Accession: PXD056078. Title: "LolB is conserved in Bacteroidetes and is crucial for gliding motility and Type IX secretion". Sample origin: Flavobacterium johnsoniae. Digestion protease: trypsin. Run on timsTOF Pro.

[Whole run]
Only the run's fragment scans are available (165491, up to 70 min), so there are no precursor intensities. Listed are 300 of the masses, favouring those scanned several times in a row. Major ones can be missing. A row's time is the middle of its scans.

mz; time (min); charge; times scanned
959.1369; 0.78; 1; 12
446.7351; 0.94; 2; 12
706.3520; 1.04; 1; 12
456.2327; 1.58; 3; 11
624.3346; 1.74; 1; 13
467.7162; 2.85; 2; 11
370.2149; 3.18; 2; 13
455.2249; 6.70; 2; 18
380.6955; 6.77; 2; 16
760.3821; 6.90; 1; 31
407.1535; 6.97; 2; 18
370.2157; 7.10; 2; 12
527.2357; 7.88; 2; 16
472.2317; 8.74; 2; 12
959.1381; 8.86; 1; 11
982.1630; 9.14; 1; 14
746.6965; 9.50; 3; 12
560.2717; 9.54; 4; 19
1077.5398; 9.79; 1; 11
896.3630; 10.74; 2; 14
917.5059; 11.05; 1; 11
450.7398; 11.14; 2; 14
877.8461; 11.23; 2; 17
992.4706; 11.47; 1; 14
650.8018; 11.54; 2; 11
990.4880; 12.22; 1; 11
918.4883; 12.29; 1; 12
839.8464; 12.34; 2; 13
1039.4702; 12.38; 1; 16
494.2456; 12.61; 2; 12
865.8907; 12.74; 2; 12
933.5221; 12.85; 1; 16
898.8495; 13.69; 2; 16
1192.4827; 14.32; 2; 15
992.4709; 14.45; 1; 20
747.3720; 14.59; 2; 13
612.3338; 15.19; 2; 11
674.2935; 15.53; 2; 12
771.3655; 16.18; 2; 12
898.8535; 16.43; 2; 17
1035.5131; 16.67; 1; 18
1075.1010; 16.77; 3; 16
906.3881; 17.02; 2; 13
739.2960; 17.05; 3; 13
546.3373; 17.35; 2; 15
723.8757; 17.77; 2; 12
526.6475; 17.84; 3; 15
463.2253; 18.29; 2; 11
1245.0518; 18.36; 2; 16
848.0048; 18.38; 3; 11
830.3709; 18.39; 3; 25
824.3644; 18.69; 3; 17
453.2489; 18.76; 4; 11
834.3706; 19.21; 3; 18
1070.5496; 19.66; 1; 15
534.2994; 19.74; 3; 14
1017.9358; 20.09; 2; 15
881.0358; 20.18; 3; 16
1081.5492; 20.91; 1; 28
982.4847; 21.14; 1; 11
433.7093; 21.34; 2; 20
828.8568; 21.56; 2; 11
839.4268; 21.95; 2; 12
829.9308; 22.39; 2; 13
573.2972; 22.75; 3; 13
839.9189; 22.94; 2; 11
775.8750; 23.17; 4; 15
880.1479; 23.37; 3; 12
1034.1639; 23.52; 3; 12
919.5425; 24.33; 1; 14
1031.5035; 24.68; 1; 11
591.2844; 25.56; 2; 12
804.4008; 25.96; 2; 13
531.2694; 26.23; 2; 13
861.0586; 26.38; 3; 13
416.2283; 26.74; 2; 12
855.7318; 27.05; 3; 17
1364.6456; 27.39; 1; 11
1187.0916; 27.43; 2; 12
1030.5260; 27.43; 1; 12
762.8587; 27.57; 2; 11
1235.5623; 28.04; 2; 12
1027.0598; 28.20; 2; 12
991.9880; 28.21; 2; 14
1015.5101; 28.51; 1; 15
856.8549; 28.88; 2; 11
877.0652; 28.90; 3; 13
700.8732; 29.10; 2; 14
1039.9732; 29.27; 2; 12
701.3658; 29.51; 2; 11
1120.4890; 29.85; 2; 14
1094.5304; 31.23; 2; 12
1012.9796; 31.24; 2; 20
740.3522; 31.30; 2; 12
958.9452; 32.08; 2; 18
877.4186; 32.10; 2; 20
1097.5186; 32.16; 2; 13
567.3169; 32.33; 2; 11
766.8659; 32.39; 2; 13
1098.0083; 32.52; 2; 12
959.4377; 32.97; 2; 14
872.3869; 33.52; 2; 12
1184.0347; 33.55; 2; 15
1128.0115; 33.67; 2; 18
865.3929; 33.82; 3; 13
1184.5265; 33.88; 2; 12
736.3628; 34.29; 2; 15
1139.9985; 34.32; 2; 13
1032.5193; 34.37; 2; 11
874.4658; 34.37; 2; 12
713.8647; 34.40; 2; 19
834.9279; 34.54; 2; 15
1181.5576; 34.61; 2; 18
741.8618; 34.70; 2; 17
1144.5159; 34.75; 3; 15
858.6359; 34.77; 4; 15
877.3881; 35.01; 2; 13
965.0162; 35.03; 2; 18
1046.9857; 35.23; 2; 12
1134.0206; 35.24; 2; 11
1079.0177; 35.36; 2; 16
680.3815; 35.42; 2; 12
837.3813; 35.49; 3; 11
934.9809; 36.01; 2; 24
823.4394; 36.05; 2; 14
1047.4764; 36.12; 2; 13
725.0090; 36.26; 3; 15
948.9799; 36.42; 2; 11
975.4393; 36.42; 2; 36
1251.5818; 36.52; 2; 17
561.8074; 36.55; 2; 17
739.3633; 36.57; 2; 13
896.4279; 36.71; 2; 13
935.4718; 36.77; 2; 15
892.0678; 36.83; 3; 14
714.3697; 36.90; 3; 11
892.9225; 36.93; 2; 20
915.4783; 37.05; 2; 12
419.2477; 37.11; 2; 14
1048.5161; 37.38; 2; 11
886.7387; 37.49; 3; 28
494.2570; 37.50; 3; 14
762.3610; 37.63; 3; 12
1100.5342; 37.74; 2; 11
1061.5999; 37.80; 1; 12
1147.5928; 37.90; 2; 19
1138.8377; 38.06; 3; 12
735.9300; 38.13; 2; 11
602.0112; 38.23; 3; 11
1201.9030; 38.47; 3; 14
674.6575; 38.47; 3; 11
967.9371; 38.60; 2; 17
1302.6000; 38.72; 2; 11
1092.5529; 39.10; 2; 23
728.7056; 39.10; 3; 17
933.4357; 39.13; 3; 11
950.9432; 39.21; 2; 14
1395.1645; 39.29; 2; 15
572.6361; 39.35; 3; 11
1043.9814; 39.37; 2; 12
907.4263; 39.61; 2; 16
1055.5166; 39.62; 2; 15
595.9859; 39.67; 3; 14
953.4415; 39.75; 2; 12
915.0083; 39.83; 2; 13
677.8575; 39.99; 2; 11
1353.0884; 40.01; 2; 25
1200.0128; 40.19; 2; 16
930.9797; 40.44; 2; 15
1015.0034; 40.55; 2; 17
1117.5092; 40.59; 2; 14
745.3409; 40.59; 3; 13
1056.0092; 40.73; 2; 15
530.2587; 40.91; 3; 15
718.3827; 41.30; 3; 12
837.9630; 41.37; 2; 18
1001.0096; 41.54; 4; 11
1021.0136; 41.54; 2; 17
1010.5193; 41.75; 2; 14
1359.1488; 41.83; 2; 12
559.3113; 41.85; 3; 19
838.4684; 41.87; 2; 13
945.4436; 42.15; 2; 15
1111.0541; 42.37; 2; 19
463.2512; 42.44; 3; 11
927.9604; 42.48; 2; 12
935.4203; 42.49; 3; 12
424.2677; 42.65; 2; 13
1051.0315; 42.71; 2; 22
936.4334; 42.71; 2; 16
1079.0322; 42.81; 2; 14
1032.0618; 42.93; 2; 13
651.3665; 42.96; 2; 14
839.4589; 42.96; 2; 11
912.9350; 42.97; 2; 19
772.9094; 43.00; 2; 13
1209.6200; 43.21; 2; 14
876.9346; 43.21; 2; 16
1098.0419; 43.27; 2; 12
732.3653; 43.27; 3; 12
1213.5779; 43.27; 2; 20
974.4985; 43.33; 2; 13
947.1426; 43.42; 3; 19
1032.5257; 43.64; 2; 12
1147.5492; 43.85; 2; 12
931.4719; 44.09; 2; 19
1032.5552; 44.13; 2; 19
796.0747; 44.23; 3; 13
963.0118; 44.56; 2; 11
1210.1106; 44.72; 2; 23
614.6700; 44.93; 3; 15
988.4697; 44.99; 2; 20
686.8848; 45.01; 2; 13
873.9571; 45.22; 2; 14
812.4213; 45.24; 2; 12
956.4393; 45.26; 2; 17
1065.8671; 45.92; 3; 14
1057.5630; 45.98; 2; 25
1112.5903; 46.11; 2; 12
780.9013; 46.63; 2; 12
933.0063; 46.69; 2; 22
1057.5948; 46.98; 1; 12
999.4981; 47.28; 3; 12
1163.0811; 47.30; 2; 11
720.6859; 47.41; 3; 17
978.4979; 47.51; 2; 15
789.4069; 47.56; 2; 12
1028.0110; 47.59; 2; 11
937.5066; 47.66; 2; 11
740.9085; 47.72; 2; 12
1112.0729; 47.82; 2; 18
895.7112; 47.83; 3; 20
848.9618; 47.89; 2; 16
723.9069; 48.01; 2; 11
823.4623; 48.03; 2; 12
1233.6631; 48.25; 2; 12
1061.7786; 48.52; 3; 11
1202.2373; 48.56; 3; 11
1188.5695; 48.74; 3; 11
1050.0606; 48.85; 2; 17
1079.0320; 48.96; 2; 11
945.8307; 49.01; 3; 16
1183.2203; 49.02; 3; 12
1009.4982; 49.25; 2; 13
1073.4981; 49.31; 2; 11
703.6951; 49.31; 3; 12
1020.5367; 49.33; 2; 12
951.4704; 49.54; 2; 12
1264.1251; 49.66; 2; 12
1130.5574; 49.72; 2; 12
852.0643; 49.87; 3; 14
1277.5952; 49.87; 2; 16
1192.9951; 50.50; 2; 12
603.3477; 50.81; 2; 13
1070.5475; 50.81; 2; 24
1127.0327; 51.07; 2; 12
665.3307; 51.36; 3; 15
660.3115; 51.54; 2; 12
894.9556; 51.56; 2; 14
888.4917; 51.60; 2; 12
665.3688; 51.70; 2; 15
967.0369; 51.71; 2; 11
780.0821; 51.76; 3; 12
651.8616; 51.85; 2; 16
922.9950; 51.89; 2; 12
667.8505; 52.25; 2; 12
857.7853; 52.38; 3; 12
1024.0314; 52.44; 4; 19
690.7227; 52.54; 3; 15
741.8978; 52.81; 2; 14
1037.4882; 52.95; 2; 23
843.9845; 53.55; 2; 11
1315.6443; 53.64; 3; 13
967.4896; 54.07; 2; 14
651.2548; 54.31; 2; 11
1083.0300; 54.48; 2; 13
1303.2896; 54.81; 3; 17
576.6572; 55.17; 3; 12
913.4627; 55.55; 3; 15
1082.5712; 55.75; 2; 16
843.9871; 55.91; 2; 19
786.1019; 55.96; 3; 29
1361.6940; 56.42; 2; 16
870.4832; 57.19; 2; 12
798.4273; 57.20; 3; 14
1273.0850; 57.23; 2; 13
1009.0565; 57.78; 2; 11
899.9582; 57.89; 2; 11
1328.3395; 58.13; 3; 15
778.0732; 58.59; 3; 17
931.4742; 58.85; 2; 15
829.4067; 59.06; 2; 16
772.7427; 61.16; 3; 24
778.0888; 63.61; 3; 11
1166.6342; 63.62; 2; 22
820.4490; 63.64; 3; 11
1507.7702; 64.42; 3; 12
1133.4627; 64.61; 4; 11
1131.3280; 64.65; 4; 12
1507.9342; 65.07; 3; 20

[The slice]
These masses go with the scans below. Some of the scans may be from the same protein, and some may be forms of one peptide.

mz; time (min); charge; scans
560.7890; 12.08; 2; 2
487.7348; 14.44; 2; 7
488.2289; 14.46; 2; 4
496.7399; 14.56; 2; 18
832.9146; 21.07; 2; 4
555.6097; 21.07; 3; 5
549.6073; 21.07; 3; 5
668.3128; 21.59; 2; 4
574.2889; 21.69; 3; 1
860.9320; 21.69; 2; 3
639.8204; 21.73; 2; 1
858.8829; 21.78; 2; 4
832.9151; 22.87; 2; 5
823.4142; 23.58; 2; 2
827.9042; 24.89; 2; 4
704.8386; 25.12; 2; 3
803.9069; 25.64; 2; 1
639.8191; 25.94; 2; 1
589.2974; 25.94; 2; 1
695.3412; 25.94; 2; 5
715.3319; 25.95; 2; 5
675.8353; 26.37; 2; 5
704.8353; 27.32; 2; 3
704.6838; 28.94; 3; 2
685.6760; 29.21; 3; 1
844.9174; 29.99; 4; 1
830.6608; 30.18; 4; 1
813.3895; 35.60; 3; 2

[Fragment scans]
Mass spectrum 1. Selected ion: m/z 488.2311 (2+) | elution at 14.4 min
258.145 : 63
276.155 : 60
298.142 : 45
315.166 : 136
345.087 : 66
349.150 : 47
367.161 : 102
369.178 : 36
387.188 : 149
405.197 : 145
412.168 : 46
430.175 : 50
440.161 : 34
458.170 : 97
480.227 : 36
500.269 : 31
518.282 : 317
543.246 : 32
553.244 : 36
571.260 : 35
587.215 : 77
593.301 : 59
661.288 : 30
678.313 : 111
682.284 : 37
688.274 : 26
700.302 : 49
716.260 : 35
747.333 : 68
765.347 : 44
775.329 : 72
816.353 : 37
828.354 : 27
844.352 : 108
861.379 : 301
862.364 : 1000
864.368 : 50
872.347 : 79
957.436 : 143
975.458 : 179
Assignment: LN[-17.0265]SC[+57.0215]LEEK 0.75; or other 0.25
Source protein: Chemotaxis protein MotB (SAMN05444388_11065, A0A1M5SNU0), if the peptide is right
Fragment annotation: y2 276.155, y3 405.197, y4 518.282, y5 678.313, y6 765.347, y7 862.364, b3 298.142, b4 458.170, b5 571.260, b6 700.302, y2-H2O 258.145, y3-H2O 387.188, y4-H2O 500.269, y5-NH3 661.288, y6-H2O 747.333, y7-H2O 844.352, b4-H2O 440.161, b5-H2O 553.244, b6-H2O 682.284, a4 430.175, internal-N[-17.0265]SC[+57.0215] 345.087

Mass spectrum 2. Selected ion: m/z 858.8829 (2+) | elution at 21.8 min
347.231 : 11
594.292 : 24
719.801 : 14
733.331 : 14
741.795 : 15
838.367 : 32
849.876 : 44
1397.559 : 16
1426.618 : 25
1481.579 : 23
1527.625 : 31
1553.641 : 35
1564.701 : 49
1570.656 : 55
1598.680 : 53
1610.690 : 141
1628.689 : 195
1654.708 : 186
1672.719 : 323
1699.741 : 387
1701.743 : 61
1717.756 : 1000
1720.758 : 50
Assignment: QKETQDLLNSC[+57.0215]TVK and an iron(III) ion in place of three protons (+52.911 Da), position not fixed by the fragments 0.40; or other 0.60
Source protein: Chemotaxis protein MotB (SAMN05444388_11065, A0A1M5SNU0), if the peptide is right
Fragment annotation: y3 347.231, y5 594.292, b13 1570.656, b13-NH3 1553.641, precursor-H2O^2 849.876

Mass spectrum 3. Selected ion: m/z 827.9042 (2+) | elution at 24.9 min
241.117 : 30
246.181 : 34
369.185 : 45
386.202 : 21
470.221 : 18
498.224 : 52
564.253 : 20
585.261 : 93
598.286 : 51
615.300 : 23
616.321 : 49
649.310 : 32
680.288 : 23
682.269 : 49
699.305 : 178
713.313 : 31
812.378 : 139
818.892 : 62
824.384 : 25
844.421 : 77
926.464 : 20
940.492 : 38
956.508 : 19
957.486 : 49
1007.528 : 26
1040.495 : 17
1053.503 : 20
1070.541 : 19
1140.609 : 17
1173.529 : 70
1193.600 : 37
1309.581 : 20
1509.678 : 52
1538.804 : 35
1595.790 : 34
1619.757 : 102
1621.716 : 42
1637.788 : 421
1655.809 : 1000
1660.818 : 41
Assignment: QKETQDLLNSC[+47.9847]TVK 0.85; or other 0.15
Source protein: Chemotaxis protein MotB (SAMN05444388_11065, A0A1M5SNU0)
Fragment annotation: y2 246.181, y4 498.224, y5 585.261, y6 699.305, y7 812.378, y9 1040.495, b3 386.202, b5 615.300, b8 956.508, b9 1070.541, y6-NH3 682.269, b4-NH3 470.221, b5-NH3 598.286, b6-NH3 713.313, b9-NH3 1053.503, precursor-H2O^2 818.892

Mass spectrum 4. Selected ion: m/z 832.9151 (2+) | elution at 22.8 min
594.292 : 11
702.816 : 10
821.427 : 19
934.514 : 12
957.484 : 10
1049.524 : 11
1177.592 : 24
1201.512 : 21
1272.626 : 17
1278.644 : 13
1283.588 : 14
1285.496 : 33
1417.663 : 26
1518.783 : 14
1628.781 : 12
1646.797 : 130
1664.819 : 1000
Assignment: Q[+0.9840]KETQDLLNSC[+57.0215]TVK 0.65; or QKETQDLLNSC[+57.0215]TVK as its M+1 isotope 0.20; or other 0.15
The extra dalton could be deamidation or an isotope peak.
Source protein: Chemotaxis protein MotB (SAMN05444388_11065, A0A1M5SNU0)
Fragment annotation (first sequence): y5 594.292, y7 821.427, y8 934.514, y9 1049.524, y10 1177.592, y11 1278.644, b8 957.484, precursor 1664.819

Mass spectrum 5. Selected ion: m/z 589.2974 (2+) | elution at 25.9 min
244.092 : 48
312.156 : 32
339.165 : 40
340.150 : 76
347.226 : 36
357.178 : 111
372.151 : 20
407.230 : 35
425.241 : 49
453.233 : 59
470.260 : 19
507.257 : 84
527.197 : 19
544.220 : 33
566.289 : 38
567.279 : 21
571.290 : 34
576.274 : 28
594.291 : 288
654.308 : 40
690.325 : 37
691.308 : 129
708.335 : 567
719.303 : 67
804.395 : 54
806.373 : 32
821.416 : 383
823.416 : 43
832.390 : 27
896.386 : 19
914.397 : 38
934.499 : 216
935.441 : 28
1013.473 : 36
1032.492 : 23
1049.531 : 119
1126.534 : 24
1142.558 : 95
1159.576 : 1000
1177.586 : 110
Assignment: QDLLNSC[+57.0215]TVK 0.99
Source protein: Chemotaxis protein MotB (SAMN05444388_11065, A0A1M5SNU0)
Fragment annotation: y3 347.226, y4 507.257, y5 594.291, y6 708.335, y7 821.416, y8 934.499, y9 1049.531, b2 244.092, b3 357.178, b4 470.260, y5-H2O 576.274, y6-H2O 690.325, y6-NH3 691.308, y7-NH3 804.395, y9-NH3 1032.492, b3-H2O 339.165, b3-NH3 340.150, b4-NH3 453.233, b5-H2O 566.289, b5-NH3 567.279, b6-NH3 654.308, b8-H2O 914.397, b9-H2O 1013.473, precursor 1177.586

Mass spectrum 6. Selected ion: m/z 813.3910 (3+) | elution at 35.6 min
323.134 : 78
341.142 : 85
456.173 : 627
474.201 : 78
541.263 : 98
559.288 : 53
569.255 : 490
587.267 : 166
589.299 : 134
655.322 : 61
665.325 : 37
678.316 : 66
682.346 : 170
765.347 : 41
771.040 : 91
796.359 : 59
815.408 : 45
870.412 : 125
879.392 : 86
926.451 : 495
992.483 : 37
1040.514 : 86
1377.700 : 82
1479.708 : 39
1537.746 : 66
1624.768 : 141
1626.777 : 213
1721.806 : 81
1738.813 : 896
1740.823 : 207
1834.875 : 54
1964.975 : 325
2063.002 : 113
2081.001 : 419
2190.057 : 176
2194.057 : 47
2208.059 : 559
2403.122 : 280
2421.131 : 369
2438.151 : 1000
Assignment: ETQDLLNSC[+57.0215]TVK[+57.0215]LNSC[+57.0215]LEEK 0.90
Source protein: Chemotaxis protein MotB (SAMN05444388_11065, A0A1M5SNU0)
Fragment annotation: y5 678.316, y6 765.347, y7 879.392, y8 992.483, y9^2 589.299, y11 1377.700, y12 1537.746, y13 1624.768, y14 1738.813, y15^2 926.451, y16 1964.975, y17^2 1040.514, y18 2208.059, b5 587.267, y14-NH3 1721.806, y15-NH3 1834.875, y17-NH3 2063.002, y18-H2O 2190.057, b3-H2O 341.142, b4-H2O 456.173, b5-H2O 569.255, b6-H2O 682.346, precursor 2438.151

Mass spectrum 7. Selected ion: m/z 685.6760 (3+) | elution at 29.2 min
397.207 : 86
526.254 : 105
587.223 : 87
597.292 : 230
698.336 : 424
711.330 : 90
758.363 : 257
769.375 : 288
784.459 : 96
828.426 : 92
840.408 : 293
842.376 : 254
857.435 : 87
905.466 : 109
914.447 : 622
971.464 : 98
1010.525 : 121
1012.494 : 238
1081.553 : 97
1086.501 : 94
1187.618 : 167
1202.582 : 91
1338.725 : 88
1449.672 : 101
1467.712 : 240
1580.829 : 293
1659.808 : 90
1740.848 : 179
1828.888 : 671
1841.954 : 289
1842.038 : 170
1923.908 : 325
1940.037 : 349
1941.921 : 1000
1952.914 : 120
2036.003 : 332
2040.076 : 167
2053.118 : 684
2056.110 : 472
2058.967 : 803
Assignment: LNSC[+57.0215]LEEKAGLAATAESYK 0.99
Source protein: Chemotaxis protein MotB (SAMN05444388_11065, A0A1M5SNU0)
Fragment annotation: y3 397.207, y4 526.254, y5 597.292, y6 698.336, y7 769.375, y8 840.408, y10 1010.525, y11 1081.553, y14 1467.712, y15 1580.829, y16 1740.848, y17^2 914.447, y18 1941.921, y18^2 971.464, y18-H2O 1923.908

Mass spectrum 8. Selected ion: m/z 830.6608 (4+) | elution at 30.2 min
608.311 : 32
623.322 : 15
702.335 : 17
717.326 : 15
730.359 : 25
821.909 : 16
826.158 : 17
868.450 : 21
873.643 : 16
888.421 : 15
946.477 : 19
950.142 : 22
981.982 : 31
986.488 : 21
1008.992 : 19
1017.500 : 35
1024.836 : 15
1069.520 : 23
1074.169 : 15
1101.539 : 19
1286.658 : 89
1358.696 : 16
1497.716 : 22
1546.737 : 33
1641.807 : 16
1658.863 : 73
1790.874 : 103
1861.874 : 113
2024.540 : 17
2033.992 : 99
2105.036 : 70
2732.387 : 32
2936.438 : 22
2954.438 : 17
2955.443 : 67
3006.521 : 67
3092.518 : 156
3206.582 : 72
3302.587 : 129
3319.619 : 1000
Against scan 7, the neutral mass is about 1264.61 Da heavier. Moved by the same mass, divided by the ion's charge: that scan's y4 to 1790.874 (y15 here), y5 to 1861.874 (y16 here), y7 to 2033.992 (y18 here), y8 to 2105.036 (y19 here), y17^2 to 1546.737 (y28^2 here).
Assignment: LNSC[+57.0215]LEEKAGLAATAESYKQHNQDLINSSK 0.90
Source protein: Chemotaxis protein MotB (SAMN05444388_11065, A0A1M5SNU0)
Fragment annotation: y15 1790.874, y16 1861.874, y17^2 981.982, y18 2033.992, y18^2 1017.500, y19 2105.036, y19^3 702.335, y24^3 868.450, y25 2732.387, y28 3092.518, y28^2 1546.737, y29 3206.582, y29^3 1069.520, b6 717.326, b11^2 608.311, b12 1286.658, y18-NH3^2 1008.992, b16-NH3 1641.807, precursor-H2O^4 826.158, precursor 3319.619

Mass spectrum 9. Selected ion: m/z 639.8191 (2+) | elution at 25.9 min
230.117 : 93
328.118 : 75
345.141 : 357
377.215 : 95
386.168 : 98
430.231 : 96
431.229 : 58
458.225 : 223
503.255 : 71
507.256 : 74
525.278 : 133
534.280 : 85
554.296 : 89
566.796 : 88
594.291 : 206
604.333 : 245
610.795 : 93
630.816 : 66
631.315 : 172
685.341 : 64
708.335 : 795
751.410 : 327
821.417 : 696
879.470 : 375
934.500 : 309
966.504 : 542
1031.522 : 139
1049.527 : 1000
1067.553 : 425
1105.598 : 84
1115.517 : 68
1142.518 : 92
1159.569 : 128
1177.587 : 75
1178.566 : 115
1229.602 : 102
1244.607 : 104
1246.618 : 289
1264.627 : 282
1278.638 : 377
Relative to scan 5, the neutral mass is about 101.04 Da heavier. Recurring here: that scan's y4, y5, y6, y7, y8 and y9. Shifted by that mass: that scan's b2 to 345.141 (b3 here), b3 to 458.225 (b4 here).
Assignment: TQDLLNSC[+57.0215]TVK 0.99
Source protein: Chemotaxis protein MotB (SAMN05444388_11065, A0A1M5SNU0)
Fragment annotation: y4 507.256, y5 594.291, y6 708.335, y7 821.417, y8 934.500, y9 1049.527, y10 1177.587, b2 230.117, b3 345.141, b4 458.225, y9-H2O 1031.522, y10-H2O 1159.569, b3-NH3 328.118, b10-NH3 1115.517, a4 430.231, precursor-H2O^2 630.816, precursor-NH3^2 631.315, precursor 1278.638

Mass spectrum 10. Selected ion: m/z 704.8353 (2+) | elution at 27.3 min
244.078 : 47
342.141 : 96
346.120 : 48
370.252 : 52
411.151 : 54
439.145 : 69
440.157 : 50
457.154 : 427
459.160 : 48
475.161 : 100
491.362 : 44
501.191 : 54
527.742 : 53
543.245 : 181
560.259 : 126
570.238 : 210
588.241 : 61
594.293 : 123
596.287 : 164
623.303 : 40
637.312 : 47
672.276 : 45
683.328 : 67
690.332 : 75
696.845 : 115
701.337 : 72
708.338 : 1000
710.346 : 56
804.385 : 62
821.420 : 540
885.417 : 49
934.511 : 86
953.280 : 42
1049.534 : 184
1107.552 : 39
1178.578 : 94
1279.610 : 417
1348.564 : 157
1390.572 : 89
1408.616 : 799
Relative to scan 9, the neutral mass is about 130.03 Da heavier. The peaks in common include scan 9's y5, y6, y7, y8 and y9. Moved by the same mass: that scan's b3 to 475.161 (b4 here).
Assignment: ETQ[+0.9840]DLLNSC[+57.0215]TVK 0.99
Source protein: Chemotaxis protein MotB (SAMN05444388_11065, A0A1M5SNU0)
Fragment annotation: y5 594.293, y6 708.338, y7 821.420, y8 934.511, y9 1049.534, y10 1178.578, y11 1279.610, b4 475.161, b6 701.337, y6-H2O 690.332, y7-NH3 804.385, b4-H2O 457.154, b5-H2O 570.238, b6-H2O 683.328

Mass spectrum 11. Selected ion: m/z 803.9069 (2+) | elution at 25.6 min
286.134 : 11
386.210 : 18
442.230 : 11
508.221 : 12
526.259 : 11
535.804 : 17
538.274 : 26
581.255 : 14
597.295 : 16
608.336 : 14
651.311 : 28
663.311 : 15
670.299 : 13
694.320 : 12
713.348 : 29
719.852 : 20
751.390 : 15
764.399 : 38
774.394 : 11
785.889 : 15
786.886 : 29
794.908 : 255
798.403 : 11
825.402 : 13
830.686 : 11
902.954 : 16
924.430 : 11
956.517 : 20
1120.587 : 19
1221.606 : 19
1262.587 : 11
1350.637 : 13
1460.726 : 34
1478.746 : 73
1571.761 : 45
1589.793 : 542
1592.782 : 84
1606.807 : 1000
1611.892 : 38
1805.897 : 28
Relative to scan 3, the neutral mass is about 47.99 Da lighter. The peaks in common include scan 3's b3 and b8. Shifted by that mass: scan 3's y6 to 651.311, y7 to 764.399.
Assignment: QKETQDLLNSCTVK 0.85; or other 0.15
Source protein: Chemotaxis protein MotB (SAMN05444388_11065, A0A1M5SNU0)
Fragment annotation: y6 651.311, y7 764.399, y10 1120.587, y11 1221.606, y12 1350.637, y13 1478.746, b3 386.210, b8 956.517, b13 1460.726, b5-H2O 597.295, b7-H2O 825.402, precursor-H2O^2 794.908, precursor 1606.807

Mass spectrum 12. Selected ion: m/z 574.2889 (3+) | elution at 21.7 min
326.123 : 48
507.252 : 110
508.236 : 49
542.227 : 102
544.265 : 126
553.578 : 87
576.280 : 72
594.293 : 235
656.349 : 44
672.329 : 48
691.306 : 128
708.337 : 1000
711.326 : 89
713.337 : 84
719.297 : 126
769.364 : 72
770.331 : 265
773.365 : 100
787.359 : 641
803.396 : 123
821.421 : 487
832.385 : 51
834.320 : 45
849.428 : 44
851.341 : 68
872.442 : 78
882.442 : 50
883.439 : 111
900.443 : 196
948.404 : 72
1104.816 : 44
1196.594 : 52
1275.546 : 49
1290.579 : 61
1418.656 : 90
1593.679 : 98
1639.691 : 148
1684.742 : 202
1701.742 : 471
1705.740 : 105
Assignment: QK[+57.0215]ETQDLLNSC[+57.0215]TVK 0.45; or [+57.0215]-QKETQDLLNSC[+57.0215]TVK 0.25; or other 0.30
The doubt is over which residue is modified.
Source protein: Chemotaxis protein MotB (SAMN05444388_11065, A0A1M5SNU0), if the peptide is right
Fragment annotation (first sequence): y4 507.252, y5 594.293, y6 708.337, y7 821.421, b4 544.265, b5 672.329, b6 787.359, b7 900.443, y5-H2O 576.280, y6-NH3 691.306, b6-NH3 770.331, b7-H2O 882.442, b10-H2O 1196.594, a7 872.442

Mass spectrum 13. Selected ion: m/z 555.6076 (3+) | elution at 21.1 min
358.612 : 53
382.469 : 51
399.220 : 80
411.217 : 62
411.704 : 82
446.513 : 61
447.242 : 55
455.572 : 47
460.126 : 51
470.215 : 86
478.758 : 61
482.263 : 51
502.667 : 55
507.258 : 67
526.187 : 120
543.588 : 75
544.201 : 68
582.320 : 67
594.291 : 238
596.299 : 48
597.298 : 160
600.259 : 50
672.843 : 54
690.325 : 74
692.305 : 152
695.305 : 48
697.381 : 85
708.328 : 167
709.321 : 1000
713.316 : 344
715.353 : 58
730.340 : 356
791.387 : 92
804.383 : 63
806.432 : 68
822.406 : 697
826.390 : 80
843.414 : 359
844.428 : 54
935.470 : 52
Assignment: QKETQDLLN[+0.9840]SC[+57.0215]TVK 0.90
Source protein: Chemotaxis protein MotB (SAMN05444388_11065, A0A1M5SNU0)
Fragment annotation: y4 507.258, y5 594.291, y6 709.321, y7 822.406, y7^2 411.704, y8 935.470, b6 730.340, b7 843.414, b8^2 478.758, y6-NH3 692.305, y7-H2O 804.383, b5-H2O 597.298, b6-NH3 713.316, b7-NH3 826.390

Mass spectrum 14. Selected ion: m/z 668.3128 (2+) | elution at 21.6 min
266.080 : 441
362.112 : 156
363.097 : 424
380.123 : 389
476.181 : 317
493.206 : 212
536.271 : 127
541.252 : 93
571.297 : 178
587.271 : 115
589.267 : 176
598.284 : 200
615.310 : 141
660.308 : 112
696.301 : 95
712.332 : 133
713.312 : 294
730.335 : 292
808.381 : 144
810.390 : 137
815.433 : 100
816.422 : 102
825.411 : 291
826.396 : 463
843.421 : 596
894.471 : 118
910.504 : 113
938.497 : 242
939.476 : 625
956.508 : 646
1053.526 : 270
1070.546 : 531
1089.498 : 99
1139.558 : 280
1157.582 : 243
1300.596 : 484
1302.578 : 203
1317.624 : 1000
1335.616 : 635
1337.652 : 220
Relative to scan 11, the neutral mass is about 271.19 Da lighter. The peaks in common include that scan's b8. Shifted by that mass: that scan's y6 to 380.123 (y3 here), y7 to 493.206 (y4 here).
Assignment: QKETQDLLNSC[+57.0215] 0.99
Source protein: Chemotaxis protein MotB (SAMN05444388_11065, A0A1M5SNU0)
Fragment annotation: y2 266.080, y3 380.123, y4 493.206, b5 615.310, b6 730.335, b7 843.421, b8 956.508, b9 1070.546, b10 1157.582, y3-H2O 362.112, y3-NH3 363.097, y4-NH3 476.181, y5-NH3 589.267, b5-NH3 598.284, b6-H2O 712.332, b6-NH3 713.312, b7-H2O 825.411, b7-NH3 826.396, b8-H2O 938.497, b8-NH3 939.476, b9-NH3 1053.526, b10-H2O 1139.558, precursor 1335.616

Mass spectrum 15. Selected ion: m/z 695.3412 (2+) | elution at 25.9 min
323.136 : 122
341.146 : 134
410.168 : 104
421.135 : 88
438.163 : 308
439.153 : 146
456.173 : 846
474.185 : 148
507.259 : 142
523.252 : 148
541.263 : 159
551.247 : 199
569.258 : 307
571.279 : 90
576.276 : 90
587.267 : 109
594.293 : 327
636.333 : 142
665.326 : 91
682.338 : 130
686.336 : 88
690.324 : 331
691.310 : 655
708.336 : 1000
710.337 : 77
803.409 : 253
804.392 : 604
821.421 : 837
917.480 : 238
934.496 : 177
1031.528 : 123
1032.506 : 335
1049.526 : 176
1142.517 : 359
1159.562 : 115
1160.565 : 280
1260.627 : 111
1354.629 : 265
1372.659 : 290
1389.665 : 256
Compared with scan 10, this peptide measures about 18.99 Da lighter. Shared peaks include scan 10's y5, y6, y7, y8 and y9. Moved by the same mass: scan 10's b4 to 456.173, b6 to 682.338, y11 to 1260.627.
Assignment: ET[-18.0106]QDLLNSC[+57.0215]TVK 0.75; or E[-18.0106]TQDLLNSC[+57.0215]TVK 0.10
The doubt is over which residue is modified.
Source protein: Chemotaxis protein MotB (SAMN05444388_11065, A0A1M5SNU0)
Fragment annotation (first sequence): y4 507.259, y5 594.293, y6 708.336, y7 821.421, y8 934.496, y9 1049.526, y11 1260.627, b3 341.146, b4 456.173, b5 569.258, b6 682.338, y5-H2O 576.276, y6-H2O 690.324, y6-NH3 691.310, y7-H2O 803.409, y7-NH3 804.392, y8-NH3 917.480, y9-H2O 1031.528, y9-NH3 1032.506, y10-NH3 1160.565, b3-H2O 323.136, b4-H2O 438.163, b5-H2O 551.247, a5 541.263, precursor-H2O^2 686.336, precursor 1389.665

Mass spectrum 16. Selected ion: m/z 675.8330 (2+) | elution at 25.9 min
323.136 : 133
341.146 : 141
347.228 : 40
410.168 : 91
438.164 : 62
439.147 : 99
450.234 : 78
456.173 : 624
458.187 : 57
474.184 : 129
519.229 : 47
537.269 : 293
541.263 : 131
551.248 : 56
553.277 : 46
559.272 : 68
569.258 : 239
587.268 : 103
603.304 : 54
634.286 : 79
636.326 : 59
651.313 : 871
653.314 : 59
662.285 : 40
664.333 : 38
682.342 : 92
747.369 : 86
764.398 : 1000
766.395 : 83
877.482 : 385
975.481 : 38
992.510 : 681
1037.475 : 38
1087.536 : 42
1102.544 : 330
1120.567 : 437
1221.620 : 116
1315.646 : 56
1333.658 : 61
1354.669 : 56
Compared with scan 11, this peptide measures about 256.15 Da lighter. Shared peaks include that scan's y6, y7, y10 and y11.
Assignment: ETQDLLNSCTVK 0.99
Source protein: Chemotaxis protein MotB (SAMN05444388_11065, A0A1M5SNU0)
Fragment annotation: y3 347.228, y4 450.234, y5 537.269, y6 651.313, y7 764.398, y8 877.482, y9 992.510, y10 1120.567, y11 1221.620, b4 474.184, b5 587.268, y6-NH3 634.286, y7-NH3 747.369, y9-NH3 975.481, b3-H2O 341.146, b4-H2O 456.173, b5-H2O 569.258, b6-H2O 682.342, a5 559.272

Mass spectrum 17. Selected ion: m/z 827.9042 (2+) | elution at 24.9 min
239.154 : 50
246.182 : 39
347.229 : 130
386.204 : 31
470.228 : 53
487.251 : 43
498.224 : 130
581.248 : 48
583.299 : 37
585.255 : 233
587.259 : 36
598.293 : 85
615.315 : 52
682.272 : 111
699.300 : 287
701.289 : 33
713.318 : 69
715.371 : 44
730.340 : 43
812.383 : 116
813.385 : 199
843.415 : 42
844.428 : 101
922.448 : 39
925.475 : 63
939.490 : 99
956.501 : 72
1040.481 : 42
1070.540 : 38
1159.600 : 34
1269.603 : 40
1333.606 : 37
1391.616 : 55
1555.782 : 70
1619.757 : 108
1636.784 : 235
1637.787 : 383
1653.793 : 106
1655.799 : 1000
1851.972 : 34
Same precursor as scan 3 and at about the same time. Shared peaks include scan 3's b5, b8, b9, y2, y4, y5, y6 and y7.
Assignment: QKETQDLLNSC[+47.9847]TVK 0.90
Source protein: Chemotaxis protein MotB (SAMN05444388_11065, A0A1M5SNU0)
Fragment annotation: y2 246.182, y3 347.229, y4 498.224, y5 585.255, y6 699.300, y7 812.383, y8 925.475, y11 1269.603, b3 386.204, b4 487.251, b5 615.315, b6 730.340, b7 843.415, b8 956.501, b9 1070.540, y6-NH3 682.272, b2-H2O 239.154, b4-NH3 470.228, b6-NH3 713.318, b8-NH3 939.490, b12-H2O 1391.616

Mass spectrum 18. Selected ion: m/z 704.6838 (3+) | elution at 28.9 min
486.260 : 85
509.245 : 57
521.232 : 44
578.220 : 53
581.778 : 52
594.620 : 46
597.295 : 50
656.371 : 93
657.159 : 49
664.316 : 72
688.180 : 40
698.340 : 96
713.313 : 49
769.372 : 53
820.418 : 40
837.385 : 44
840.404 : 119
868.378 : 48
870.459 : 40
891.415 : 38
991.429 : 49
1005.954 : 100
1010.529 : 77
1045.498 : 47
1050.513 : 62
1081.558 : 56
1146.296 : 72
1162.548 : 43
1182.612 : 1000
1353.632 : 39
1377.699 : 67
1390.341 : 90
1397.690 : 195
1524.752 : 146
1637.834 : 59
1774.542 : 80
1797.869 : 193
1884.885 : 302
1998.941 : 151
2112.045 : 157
Compared with scan 7, this peptide measures about 57.02 Da heavier. Recurring here: that scan's y5, y6, y7, y8, y10 and y11. Shifted by that mass: that scan's y14 to 1524.752, y15 to 1637.834, y16 to 1797.869, y18 to 1998.941.
Assignment: LNSC[+57.0215]LEEK[+57.0215]AGLAATAESYK 0.65; or LNSC[+57.0215]LEE[+57.0215]KAGLAATAESYK 0.05; or other 0.30
The doubt is over which residue is modified.
Source protein: Chemotaxis protein MotB (SAMN05444388_11065, A0A1M5SNU0), if the peptide is right
Fragment annotation (first sequence): y5 597.295, y6 698.340, y7 769.372, y8 840.404, y10 1010.529, y11 1081.558, y14 1524.752, y15 1637.834, y16 1797.869, y17 1884.885, y18 1998.941, y13-H2O 1377.699, b13-NH3 1397.690

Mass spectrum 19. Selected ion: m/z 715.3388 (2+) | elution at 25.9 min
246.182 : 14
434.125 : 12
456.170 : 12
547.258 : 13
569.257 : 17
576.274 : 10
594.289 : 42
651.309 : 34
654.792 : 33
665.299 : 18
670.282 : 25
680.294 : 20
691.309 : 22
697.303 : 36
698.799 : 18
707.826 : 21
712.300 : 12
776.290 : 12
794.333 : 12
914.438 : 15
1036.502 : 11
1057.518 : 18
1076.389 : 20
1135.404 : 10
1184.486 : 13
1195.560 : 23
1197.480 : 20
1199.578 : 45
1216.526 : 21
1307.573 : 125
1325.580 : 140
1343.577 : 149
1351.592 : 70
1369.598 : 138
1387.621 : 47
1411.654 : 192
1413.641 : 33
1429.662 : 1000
Assignment: ETQDLLNSC[+57.0215]TVK with a sodium ion in place of a proton (+21.982 Da); the site is not settled 0.40; or other 0.60
Source protein: Chemotaxis protein MotB (SAMN05444388_11065, A0A1M5SNU0), if the peptide is right
Fragment annotation: y2 246.182, y5 594.289, y10 1199.578, b10 1184.486, y5-H2O 576.274, y6-NH3 691.309, precursor 1429.662

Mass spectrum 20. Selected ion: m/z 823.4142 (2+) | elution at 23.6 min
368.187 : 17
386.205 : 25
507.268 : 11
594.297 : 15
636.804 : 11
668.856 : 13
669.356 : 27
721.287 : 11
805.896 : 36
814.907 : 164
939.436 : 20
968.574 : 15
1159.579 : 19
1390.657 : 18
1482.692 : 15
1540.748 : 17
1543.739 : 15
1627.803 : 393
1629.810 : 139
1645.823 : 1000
Assignment: QKETQD[-18.0106]LLNSC[+57.0215]TVK 0.25; or QKET[-18.0106]QDLLNSC[+57.0215]TVK 0.10; or other 0.65
The doubt is over which residue is modified.
Source protein: Chemotaxis protein MotB (SAMN05444388_11065, A0A1M5SNU0), if the peptide is right
Fragment annotation (first sequence): y4 507.268, y5 594.297, y10 1159.579, b3 386.205, b3-H2O 368.187, b13-NH3 1482.692, precursor-NH3^2 814.907, precursor 1645.823

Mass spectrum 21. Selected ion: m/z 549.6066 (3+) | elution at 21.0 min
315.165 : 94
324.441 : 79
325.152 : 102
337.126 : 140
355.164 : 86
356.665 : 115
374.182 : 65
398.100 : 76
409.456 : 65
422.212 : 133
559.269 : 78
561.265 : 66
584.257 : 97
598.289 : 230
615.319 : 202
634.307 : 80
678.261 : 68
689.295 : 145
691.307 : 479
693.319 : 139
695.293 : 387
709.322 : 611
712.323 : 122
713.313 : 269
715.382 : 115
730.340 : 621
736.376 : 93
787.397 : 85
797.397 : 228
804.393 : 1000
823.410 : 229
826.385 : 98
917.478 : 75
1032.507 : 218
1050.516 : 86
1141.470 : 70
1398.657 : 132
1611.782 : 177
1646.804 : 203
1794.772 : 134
Relative to scan 9, the neutral mass is about 368.17 Da heavier. Shifted by that mass: scan 9's b2 to 598.289 (b5 here), b3 to 713.313 (b6 here), b4 to 826.385 (b7 here).
Assignment: [-17.0265]-QKETQDLLNSC[+57.0215]TVK 0.60; or other 0.40
Source protein: Chemotaxis protein MotB (SAMN05444388_11065, A0A1M5SNU0), if the peptide is right
Fragment annotation: b5 598.289, b6 713.313, b7 826.385, y6-NH3 691.307, y7-NH3 804.393, y8-NH3 917.478, y9-NH3 1032.507, b6-H2O 695.293, precursor 1646.804, internal-LNS 315.165

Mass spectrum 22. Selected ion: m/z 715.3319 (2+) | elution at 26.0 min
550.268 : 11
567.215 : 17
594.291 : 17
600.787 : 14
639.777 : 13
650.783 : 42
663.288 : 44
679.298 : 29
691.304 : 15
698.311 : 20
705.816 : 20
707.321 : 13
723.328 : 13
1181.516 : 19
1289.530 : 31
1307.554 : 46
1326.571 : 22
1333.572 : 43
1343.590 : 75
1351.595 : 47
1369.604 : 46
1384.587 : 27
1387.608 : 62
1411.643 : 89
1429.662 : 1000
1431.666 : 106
Assignment: ETQDLLNSC[+57.0215]TVK with a sodium ion in place of a proton (+21.982 Da) (unlocalised) 0.40; or other 0.60
Source protein: Chemotaxis protein MotB (SAMN05444388_11065, A0A1M5SNU0), if the peptide is right
Fragment annotation: y5 594.291, y6-NH3 691.304, precursor 1429.662

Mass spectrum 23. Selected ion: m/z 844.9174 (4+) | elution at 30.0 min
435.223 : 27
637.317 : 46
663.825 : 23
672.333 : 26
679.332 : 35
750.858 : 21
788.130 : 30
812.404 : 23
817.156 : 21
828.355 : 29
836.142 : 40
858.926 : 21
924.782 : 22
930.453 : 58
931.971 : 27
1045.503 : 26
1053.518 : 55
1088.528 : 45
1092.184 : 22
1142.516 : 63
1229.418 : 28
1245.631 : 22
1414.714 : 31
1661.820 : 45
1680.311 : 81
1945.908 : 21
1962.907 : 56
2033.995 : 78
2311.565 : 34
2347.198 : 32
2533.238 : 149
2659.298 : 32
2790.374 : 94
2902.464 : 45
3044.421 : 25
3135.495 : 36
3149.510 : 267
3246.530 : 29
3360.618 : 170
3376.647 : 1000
Assignment: LNSC[+57.0215]LEEK[+57.0215]AGLAATAESYKQHNQDLINSSK 0.35; or other 0.65
Source protein: Chemotaxis protein MotB (SAMN05444388_11065, A0A1M5SNU0), if the peptide is right
Fragment annotation: y4 435.223, y14 1661.820, y18 2033.995, y25^3 930.453, y26 2902.464, y28 3149.510, y29^3 1088.528, b12^2 672.333, b13 1414.714, y17-NH3 1945.908, y27-H2O 3044.421, y29-NH3 3246.530, b7-H2O 828.355, b10-NH3 1142.516, b12-NH3^2 663.825, precursor 3376.647

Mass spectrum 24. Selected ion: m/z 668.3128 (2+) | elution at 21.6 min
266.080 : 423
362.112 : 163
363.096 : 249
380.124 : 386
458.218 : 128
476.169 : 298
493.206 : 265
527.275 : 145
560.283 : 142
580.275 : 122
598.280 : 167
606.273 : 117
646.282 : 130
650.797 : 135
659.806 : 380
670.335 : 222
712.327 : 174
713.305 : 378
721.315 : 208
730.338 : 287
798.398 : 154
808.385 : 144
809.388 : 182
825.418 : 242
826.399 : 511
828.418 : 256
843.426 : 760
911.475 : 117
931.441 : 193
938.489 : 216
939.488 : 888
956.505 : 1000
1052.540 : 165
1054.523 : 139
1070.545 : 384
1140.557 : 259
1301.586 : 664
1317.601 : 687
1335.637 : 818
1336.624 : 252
The same precursor as scan 14 and at about the same time. Shared peaks include that scan's b6, b7, b8, b9, y2, y3 and y4.
Assignment: QKETQDLLNSC[+57.0215] 0.99
Source protein: Chemotaxis protein MotB (SAMN05444388_11065, A0A1M5SNU0)
Fragment annotation: y2 266.080, y3 380.124, y4 493.206, y6 721.315, b6 730.338, b7 843.426, b8 956.505, b9 1070.545, y3-H2O 362.112, y3-NH3 363.096, b5-NH3 598.280, b6-H2O 712.327, b6-NH3 713.305, b7-H2O 825.418, b7-NH3 826.399, b8-H2O 938.489, b8-NH3 939.488, b9-H2O 1052.540, b10-NH3 1140.557, precursor-NH3^2 659.806

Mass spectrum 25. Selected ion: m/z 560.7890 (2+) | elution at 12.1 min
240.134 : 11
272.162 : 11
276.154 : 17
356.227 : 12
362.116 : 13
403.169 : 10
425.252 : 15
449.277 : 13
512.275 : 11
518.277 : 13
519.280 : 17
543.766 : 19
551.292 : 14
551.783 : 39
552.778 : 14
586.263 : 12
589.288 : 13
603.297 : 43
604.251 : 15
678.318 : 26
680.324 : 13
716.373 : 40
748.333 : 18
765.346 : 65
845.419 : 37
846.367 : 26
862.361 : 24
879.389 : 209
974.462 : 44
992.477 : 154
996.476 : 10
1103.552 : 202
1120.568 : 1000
Compared with scan 6, this peptide measures about 1317.59 Da lighter. Shared peaks include that scan's y5, y6, y7 and y8.
Assignment: KLNSC[+57.0215]LEEK 0.99
Source protein: Chemotaxis protein MotB (SAMN05444388_11065, A0A1M5SNU0)
Fragment annotation: y2 276.154, y4 518.277, y5 678.318, y6 765.346, y7 879.389, y8 992.477, b3 356.227, b5 603.297, b6 716.373, b7 845.419, b8 974.462, y6-NH3 748.333, y7-NH3 862.361, b4-H2O 425.252, b5-NH3 586.263, precursor-H2O^2 551.783, precursor 1120.568, internal-NSC[+57.0215] 362.116

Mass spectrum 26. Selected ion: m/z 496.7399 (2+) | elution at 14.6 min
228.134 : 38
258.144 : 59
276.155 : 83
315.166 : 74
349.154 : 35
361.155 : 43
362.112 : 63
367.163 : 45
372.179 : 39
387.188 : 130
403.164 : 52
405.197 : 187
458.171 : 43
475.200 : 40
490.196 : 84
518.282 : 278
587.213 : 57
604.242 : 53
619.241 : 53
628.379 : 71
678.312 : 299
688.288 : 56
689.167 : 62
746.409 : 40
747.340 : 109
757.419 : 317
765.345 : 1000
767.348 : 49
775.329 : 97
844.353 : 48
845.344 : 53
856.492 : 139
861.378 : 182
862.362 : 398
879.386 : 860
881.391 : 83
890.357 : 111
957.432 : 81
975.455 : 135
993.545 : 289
Against scan 25, the neutral mass is about 128.10 Da lighter. Shared peaks include that scan's y2, y4, y5, y6 and y7. Moved by the same mass: scan 25's b3 to 228.134 (b2 here), b5 to 475.200 (b4 here).
Assignment: LNSC[+57.0215]LEEK 0.99
Source protein: Chemotaxis protein MotB (SAMN05444388_11065, A0A1M5SNU0)
Fragment annotation: y2 276.155, y3 405.197, y4 518.282, y5 678.312, y6 765.345, y7 879.386, b2 228.134, b3 315.166, b4 475.200, y2-H2O 258.144, y3-H2O 387.188, y6-H2O 747.340, y7-H2O 861.378, y7-NH3 862.362, b4-NH3 458.171, internal-SC[+57.0215]L 361.155, internal-NSC[+57.0215] 362.112, internal-LEE 372.179, internal-C[+57.0215]LE 403.164, internal-SC[+57.0215]LE 490.196

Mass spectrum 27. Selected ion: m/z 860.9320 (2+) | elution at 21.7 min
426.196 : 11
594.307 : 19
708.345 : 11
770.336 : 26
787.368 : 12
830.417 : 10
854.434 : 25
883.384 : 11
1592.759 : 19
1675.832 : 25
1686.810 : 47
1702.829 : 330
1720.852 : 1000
Assignment: QK[+57.0215]ETQDLLNSC[+57.0215]TVK 0.30; or other 0.70
Source protein: Chemotaxis protein MotB (SAMN05444388_11065, A0A1M5SNU0), if the peptide is right
Fragment annotation: y6 708.345, b6 787.368, b3-NH3 426.196, b6-NH3 770.336, precursor 1720.852

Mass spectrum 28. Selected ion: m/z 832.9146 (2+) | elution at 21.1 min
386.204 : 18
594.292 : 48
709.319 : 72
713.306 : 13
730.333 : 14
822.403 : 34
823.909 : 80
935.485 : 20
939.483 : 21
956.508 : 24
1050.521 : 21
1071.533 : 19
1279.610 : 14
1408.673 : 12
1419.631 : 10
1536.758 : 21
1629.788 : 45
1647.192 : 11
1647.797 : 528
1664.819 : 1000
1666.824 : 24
Same neutral mass as scan 13, in a different charge state and at about the same time. Recurring here: scan 13's b6, y5, y6, y7 and y8.
Assignment: QKETQDLLN[+0.9840]SC[+57.0215]TVK 0.99
Source protein: Chemotaxis protein MotB (SAMN05444388_11065, A0A1M5SNU0)
Fragment annotation: y5 594.292, y6 709.319, y7 822.403, y8 935.485, y9 1050.521, y11 1279.610, y12 1408.673, y13 1536.758, b3 386.204, b6 730.333, b8 956.508, b9 1071.533, b12 1419.631, b6-NH3 713.306, b8-NH3 939.483, precursor-H2O^2 823.909, precursor 1664.819

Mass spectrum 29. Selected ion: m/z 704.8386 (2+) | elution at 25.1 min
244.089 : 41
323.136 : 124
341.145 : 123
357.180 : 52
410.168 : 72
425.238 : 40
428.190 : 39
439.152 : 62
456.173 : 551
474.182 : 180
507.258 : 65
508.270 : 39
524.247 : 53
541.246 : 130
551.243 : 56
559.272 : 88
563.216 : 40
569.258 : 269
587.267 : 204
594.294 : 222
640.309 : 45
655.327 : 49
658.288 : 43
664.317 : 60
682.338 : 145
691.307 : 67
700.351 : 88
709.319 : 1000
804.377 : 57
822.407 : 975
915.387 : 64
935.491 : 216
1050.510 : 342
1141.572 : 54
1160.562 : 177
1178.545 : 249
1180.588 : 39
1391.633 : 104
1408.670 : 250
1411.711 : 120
Compared with scan 16, the neutral mass is about 58.01 Da heavier. Recurring here: scan 16's b4 and b5. Shifted by that mass: that scan's y6 to 709.319, y7 to 822.407, y8 to 935.491, y9 to 1050.510.
Assignment: ETQDLLN[+0.9840]SC[+57.0215]TVK 0.99
Source protein: Chemotaxis protein MotB (SAMN05444388_11065, A0A1M5SNU0)
Fragment annotation: y4 507.258, y5 594.294, y6 709.319, y7 822.407, y8 935.491, y9 1050.510, y11^2 640.309, b4 474.182, b5 587.267, b6 700.351, y6-H2O 691.307, y7-H2O 804.377, y10-H2O 1160.562, b3-H2O 341.145, b4-H2O 456.173, b5-H2O 569.258, b6-H2O 682.338, a5 559.272, precursor 1408.670

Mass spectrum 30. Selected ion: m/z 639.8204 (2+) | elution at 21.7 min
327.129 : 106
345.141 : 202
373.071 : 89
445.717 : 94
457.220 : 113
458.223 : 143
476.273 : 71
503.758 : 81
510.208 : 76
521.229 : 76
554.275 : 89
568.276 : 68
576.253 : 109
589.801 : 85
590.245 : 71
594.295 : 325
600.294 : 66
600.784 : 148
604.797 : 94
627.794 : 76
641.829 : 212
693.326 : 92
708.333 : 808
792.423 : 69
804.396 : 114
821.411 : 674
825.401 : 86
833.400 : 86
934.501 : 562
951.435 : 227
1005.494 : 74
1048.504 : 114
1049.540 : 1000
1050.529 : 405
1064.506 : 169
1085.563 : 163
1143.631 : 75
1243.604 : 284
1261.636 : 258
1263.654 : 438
The same precursor as scan 9, but 4 min earlier. Recurring here: scan 9's b3, b4, y5, y6, y7, y8 and y9.
Assignment: TQDLLNSC[+57.0215]TVK 0.99
Source protein: Chemotaxis protein MotB (SAMN05444388_11065, A0A1M5SNU0)
Fragment annotation: y5 594.295, y6 708.333, y7 821.411, y8 934.501, y9 1049.540, b3 345.141, b4 458.223, y7-NH3 804.396, b3-H2O 327.129, b5-NH3 554.275

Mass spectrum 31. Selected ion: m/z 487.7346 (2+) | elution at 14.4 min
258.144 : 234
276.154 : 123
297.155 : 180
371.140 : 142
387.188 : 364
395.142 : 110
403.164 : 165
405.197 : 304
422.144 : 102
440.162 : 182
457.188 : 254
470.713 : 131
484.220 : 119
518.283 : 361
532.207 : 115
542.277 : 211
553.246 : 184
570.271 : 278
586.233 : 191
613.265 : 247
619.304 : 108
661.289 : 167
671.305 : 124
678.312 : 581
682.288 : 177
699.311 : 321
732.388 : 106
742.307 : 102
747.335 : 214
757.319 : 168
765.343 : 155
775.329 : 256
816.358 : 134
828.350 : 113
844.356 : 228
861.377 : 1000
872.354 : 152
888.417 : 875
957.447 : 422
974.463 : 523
Compared with scan 26, the neutral mass is about 18.01 Da lighter. Recurring here: scan 26's y2, y3, y4 and y5. Shifted by that mass: scan 26's b3 to 297.155, b4 to 457.188, y6 to 747.335, y7 to 861.377.
Assignment: LNS[-18.0106]C[+57.0215]LEEK 0.75; or other 0.25
Source protein: Chemotaxis protein MotB (SAMN05444388_11065, A0A1M5SNU0), if the peptide is right
Fragment annotation: y2 276.154, y3 405.197, y4 518.283, y5 678.312, y6 747.335, y7 861.377, b3 297.155, b4 457.188, b5 570.271, b6 699.311, b7 828.350, y2-H2O 258.144, y3-H2O 387.188, y5-NH3 661.289, y7-NH3 844.356, b4-NH3 440.162, b5-NH3 553.246, b6-NH3 682.288, a5 542.277, precursor 974.463, internal-C[+57.0215]LE 403.164, internal-C[+57.0215]LEE 532.207

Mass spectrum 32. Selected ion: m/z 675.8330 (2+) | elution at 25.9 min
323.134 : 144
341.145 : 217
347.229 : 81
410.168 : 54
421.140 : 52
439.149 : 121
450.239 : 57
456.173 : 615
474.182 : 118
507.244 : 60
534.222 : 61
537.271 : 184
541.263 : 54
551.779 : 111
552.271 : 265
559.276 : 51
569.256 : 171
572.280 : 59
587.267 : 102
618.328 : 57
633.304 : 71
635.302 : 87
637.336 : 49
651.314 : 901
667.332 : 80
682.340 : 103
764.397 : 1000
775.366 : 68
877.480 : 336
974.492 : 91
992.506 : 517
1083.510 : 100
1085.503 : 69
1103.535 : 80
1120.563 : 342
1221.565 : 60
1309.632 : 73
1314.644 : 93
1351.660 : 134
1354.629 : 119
Same precursor as scan 16 and at about the same time. The peaks in common include scan 16's y3, y4, y5, y6, y7, y8, y9 and y10.
Assignment: ETQDLLNSCTVK 0.99
Source protein: Chemotaxis protein MotB (SAMN05444388_11065, A0A1M5SNU0)
Fragment annotation: y3 347.229, y4 450.239, y5 537.271, y6 651.314, y7 764.397, y8 877.480, y9 992.506, y10 1120.563, b4 474.182, b5 587.267, y6-H2O 633.304, y9-H2O 974.492, y10-NH3 1103.535, y10-H2O^2 551.779, y10-NH3^2 552.271, b3-H2O 341.145, b4-H2O 456.173, b5-H2O 569.256, b6-H2O 682.340, a5 559.276

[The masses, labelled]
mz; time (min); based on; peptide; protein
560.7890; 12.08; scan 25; KLNSC[+57.0215]LEEK; Chemotaxis protein MotB (A0A1M5SNU0)
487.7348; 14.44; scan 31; LNS[-18.0106]C[+57.0215]LEEK (uncertain); Chemotaxis protein MotB (A0A1M5SNU0), if the peptide is right
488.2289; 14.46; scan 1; LN[-17.0265]SC[+57.0215]LEEK (uncertain); Chemotaxis protein MotB (A0A1M5SNU0), if the peptide is right
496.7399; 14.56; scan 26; LNSC[+57.0215]LEEK; Chemotaxis protein MotB (A0A1M5SNU0)
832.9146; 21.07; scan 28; QKETQDLLN[+0.9840]SC[+57.0215]TVK; Chemotaxis protein MotB (A0A1M5SNU0)
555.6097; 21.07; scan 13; QKETQDLLN[+0.9840]SC[+57.0215]TVK; Chemotaxis protein MotB (A0A1M5SNU0)
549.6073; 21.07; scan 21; [-17.0265]-QKETQDLLNSC[+57.0215]TVK (uncertain); Chemotaxis protein MotB (A0A1M5SNU0), if the peptide is right
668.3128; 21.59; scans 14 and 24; QKETQDLLNSC[+57.0215]; Chemotaxis protein MotB (A0A1M5SNU0)
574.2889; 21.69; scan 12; QK[+57.0215]ETQDLLNSC[+57.0215]TVK (only a guess); Chemotaxis protein MotB (A0A1M5SNU0), if the peptide is right
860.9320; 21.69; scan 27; QK[+57.0215]ETQDLLNSC[+57.0215]TVK (only a guess); Chemotaxis protein MotB (A0A1M5SNU0), if the peptide is right
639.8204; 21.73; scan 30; TQDLLNSC[+57.0215]TVK; Chemotaxis protein MotB (A0A1M5SNU0)
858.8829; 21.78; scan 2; QKETQDLLNSC[+57.0215]TVK plus an iron(III) ion in place of three protons (+52.911 Da), site not determined (only a guess); Chemotaxis protein MotB (A0A1M5SNU0), if the peptide is right
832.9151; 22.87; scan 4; Q[+0.9840]KETQDLLNSC[+57.0215]TVK (uncertain); Chemotaxis protein MotB (A0A1M5SNU0)
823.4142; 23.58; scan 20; QKETQD[-18.0106]LLNSC[+57.0215]TVK (only a guess); Chemotaxis protein MotB (A0A1M5SNU0), if the peptide is right
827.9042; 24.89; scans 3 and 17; QKETQDLLNSC[+47.9847]TVK; Chemotaxis protein MotB (A0A1M5SNU0)
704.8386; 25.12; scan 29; ETQDLLN[+0.9840]SC[+57.0215]TVK; Chemotaxis protein MotB (A0A1M5SNU0)
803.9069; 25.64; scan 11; QKETQDLLNSCTVK; Chemotaxis protein MotB (A0A1M5SNU0)
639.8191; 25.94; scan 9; TQDLLNSC[+57.0215]TVK; Chemotaxis protein MotB (A0A1M5SNU0)
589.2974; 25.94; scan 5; QDLLNSC[+57.0215]TVK; Chemotaxis protein MotB (A0A1M5SNU0)
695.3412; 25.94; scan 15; ET[-18.0106]QDLLNSC[+57.0215]TVK (site uncertain); Chemotaxis protein MotB (A0A1M5SNU0)
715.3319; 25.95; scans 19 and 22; ETQDLLNSC[+57.0215]TVK plus a sodium ion in place of a proton (+21.982 Da), site not determined (only a guess); Chemotaxis protein MotB (A0A1M5SNU0), if the peptide is right
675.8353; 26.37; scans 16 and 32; ETQDLLNSCTVK; Chemotaxis protein MotB (A0A1M5SNU0)
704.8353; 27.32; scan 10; ETQ[+0.9840]DLLNSC[+57.0215]TVK; Chemotaxis protein MotB (A0A1M5SNU0)
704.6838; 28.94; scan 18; LNSC[+57.0215]LEEK[+57.0215]AGLAATAESYK (uncertain); Chemotaxis protein MotB (A0A1M5SNU0), if the peptide is right
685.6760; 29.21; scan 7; LNSC[+57.0215]LEEKAGLAATAESYK; Chemotaxis protein MotB (A0A1M5SNU0)
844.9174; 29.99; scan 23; LNSC[+57.0215]LEEK[+57.0215]AGLAATAESYKQHNQDLINSSK (only a guess); Chemotaxis protein MotB (A0A1M5SNU0), if the peptide is right
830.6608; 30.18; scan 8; LNSC[+57.0215]LEEKAGLAATAESYKQHNQDLINSSK; Chemotaxis protein MotB (A0A1M5SNU0)
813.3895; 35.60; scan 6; ETQDLLNSC[+57.0215]TVK[+57.0215]LNSC[+57.0215]LEEK; Chemotaxis protein MotB (A0A1M5SNU0)

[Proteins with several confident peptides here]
- Scans 3, 4, 5, 6, 7, 8, 9, 10, 11, 13, 14, 15, 16, 17, 24, 25, 26, 28, 29, 30 and 32: 10 peptides of Chemotaxis protein MotB (SAMN05444388_11065, A0A1M5SNU0). These scans cover residues 30-73 of its 277 residues. Scans 1, 2, 12, 18, 19, 20, 21, 22, 23, 27 and 31 may belong here too.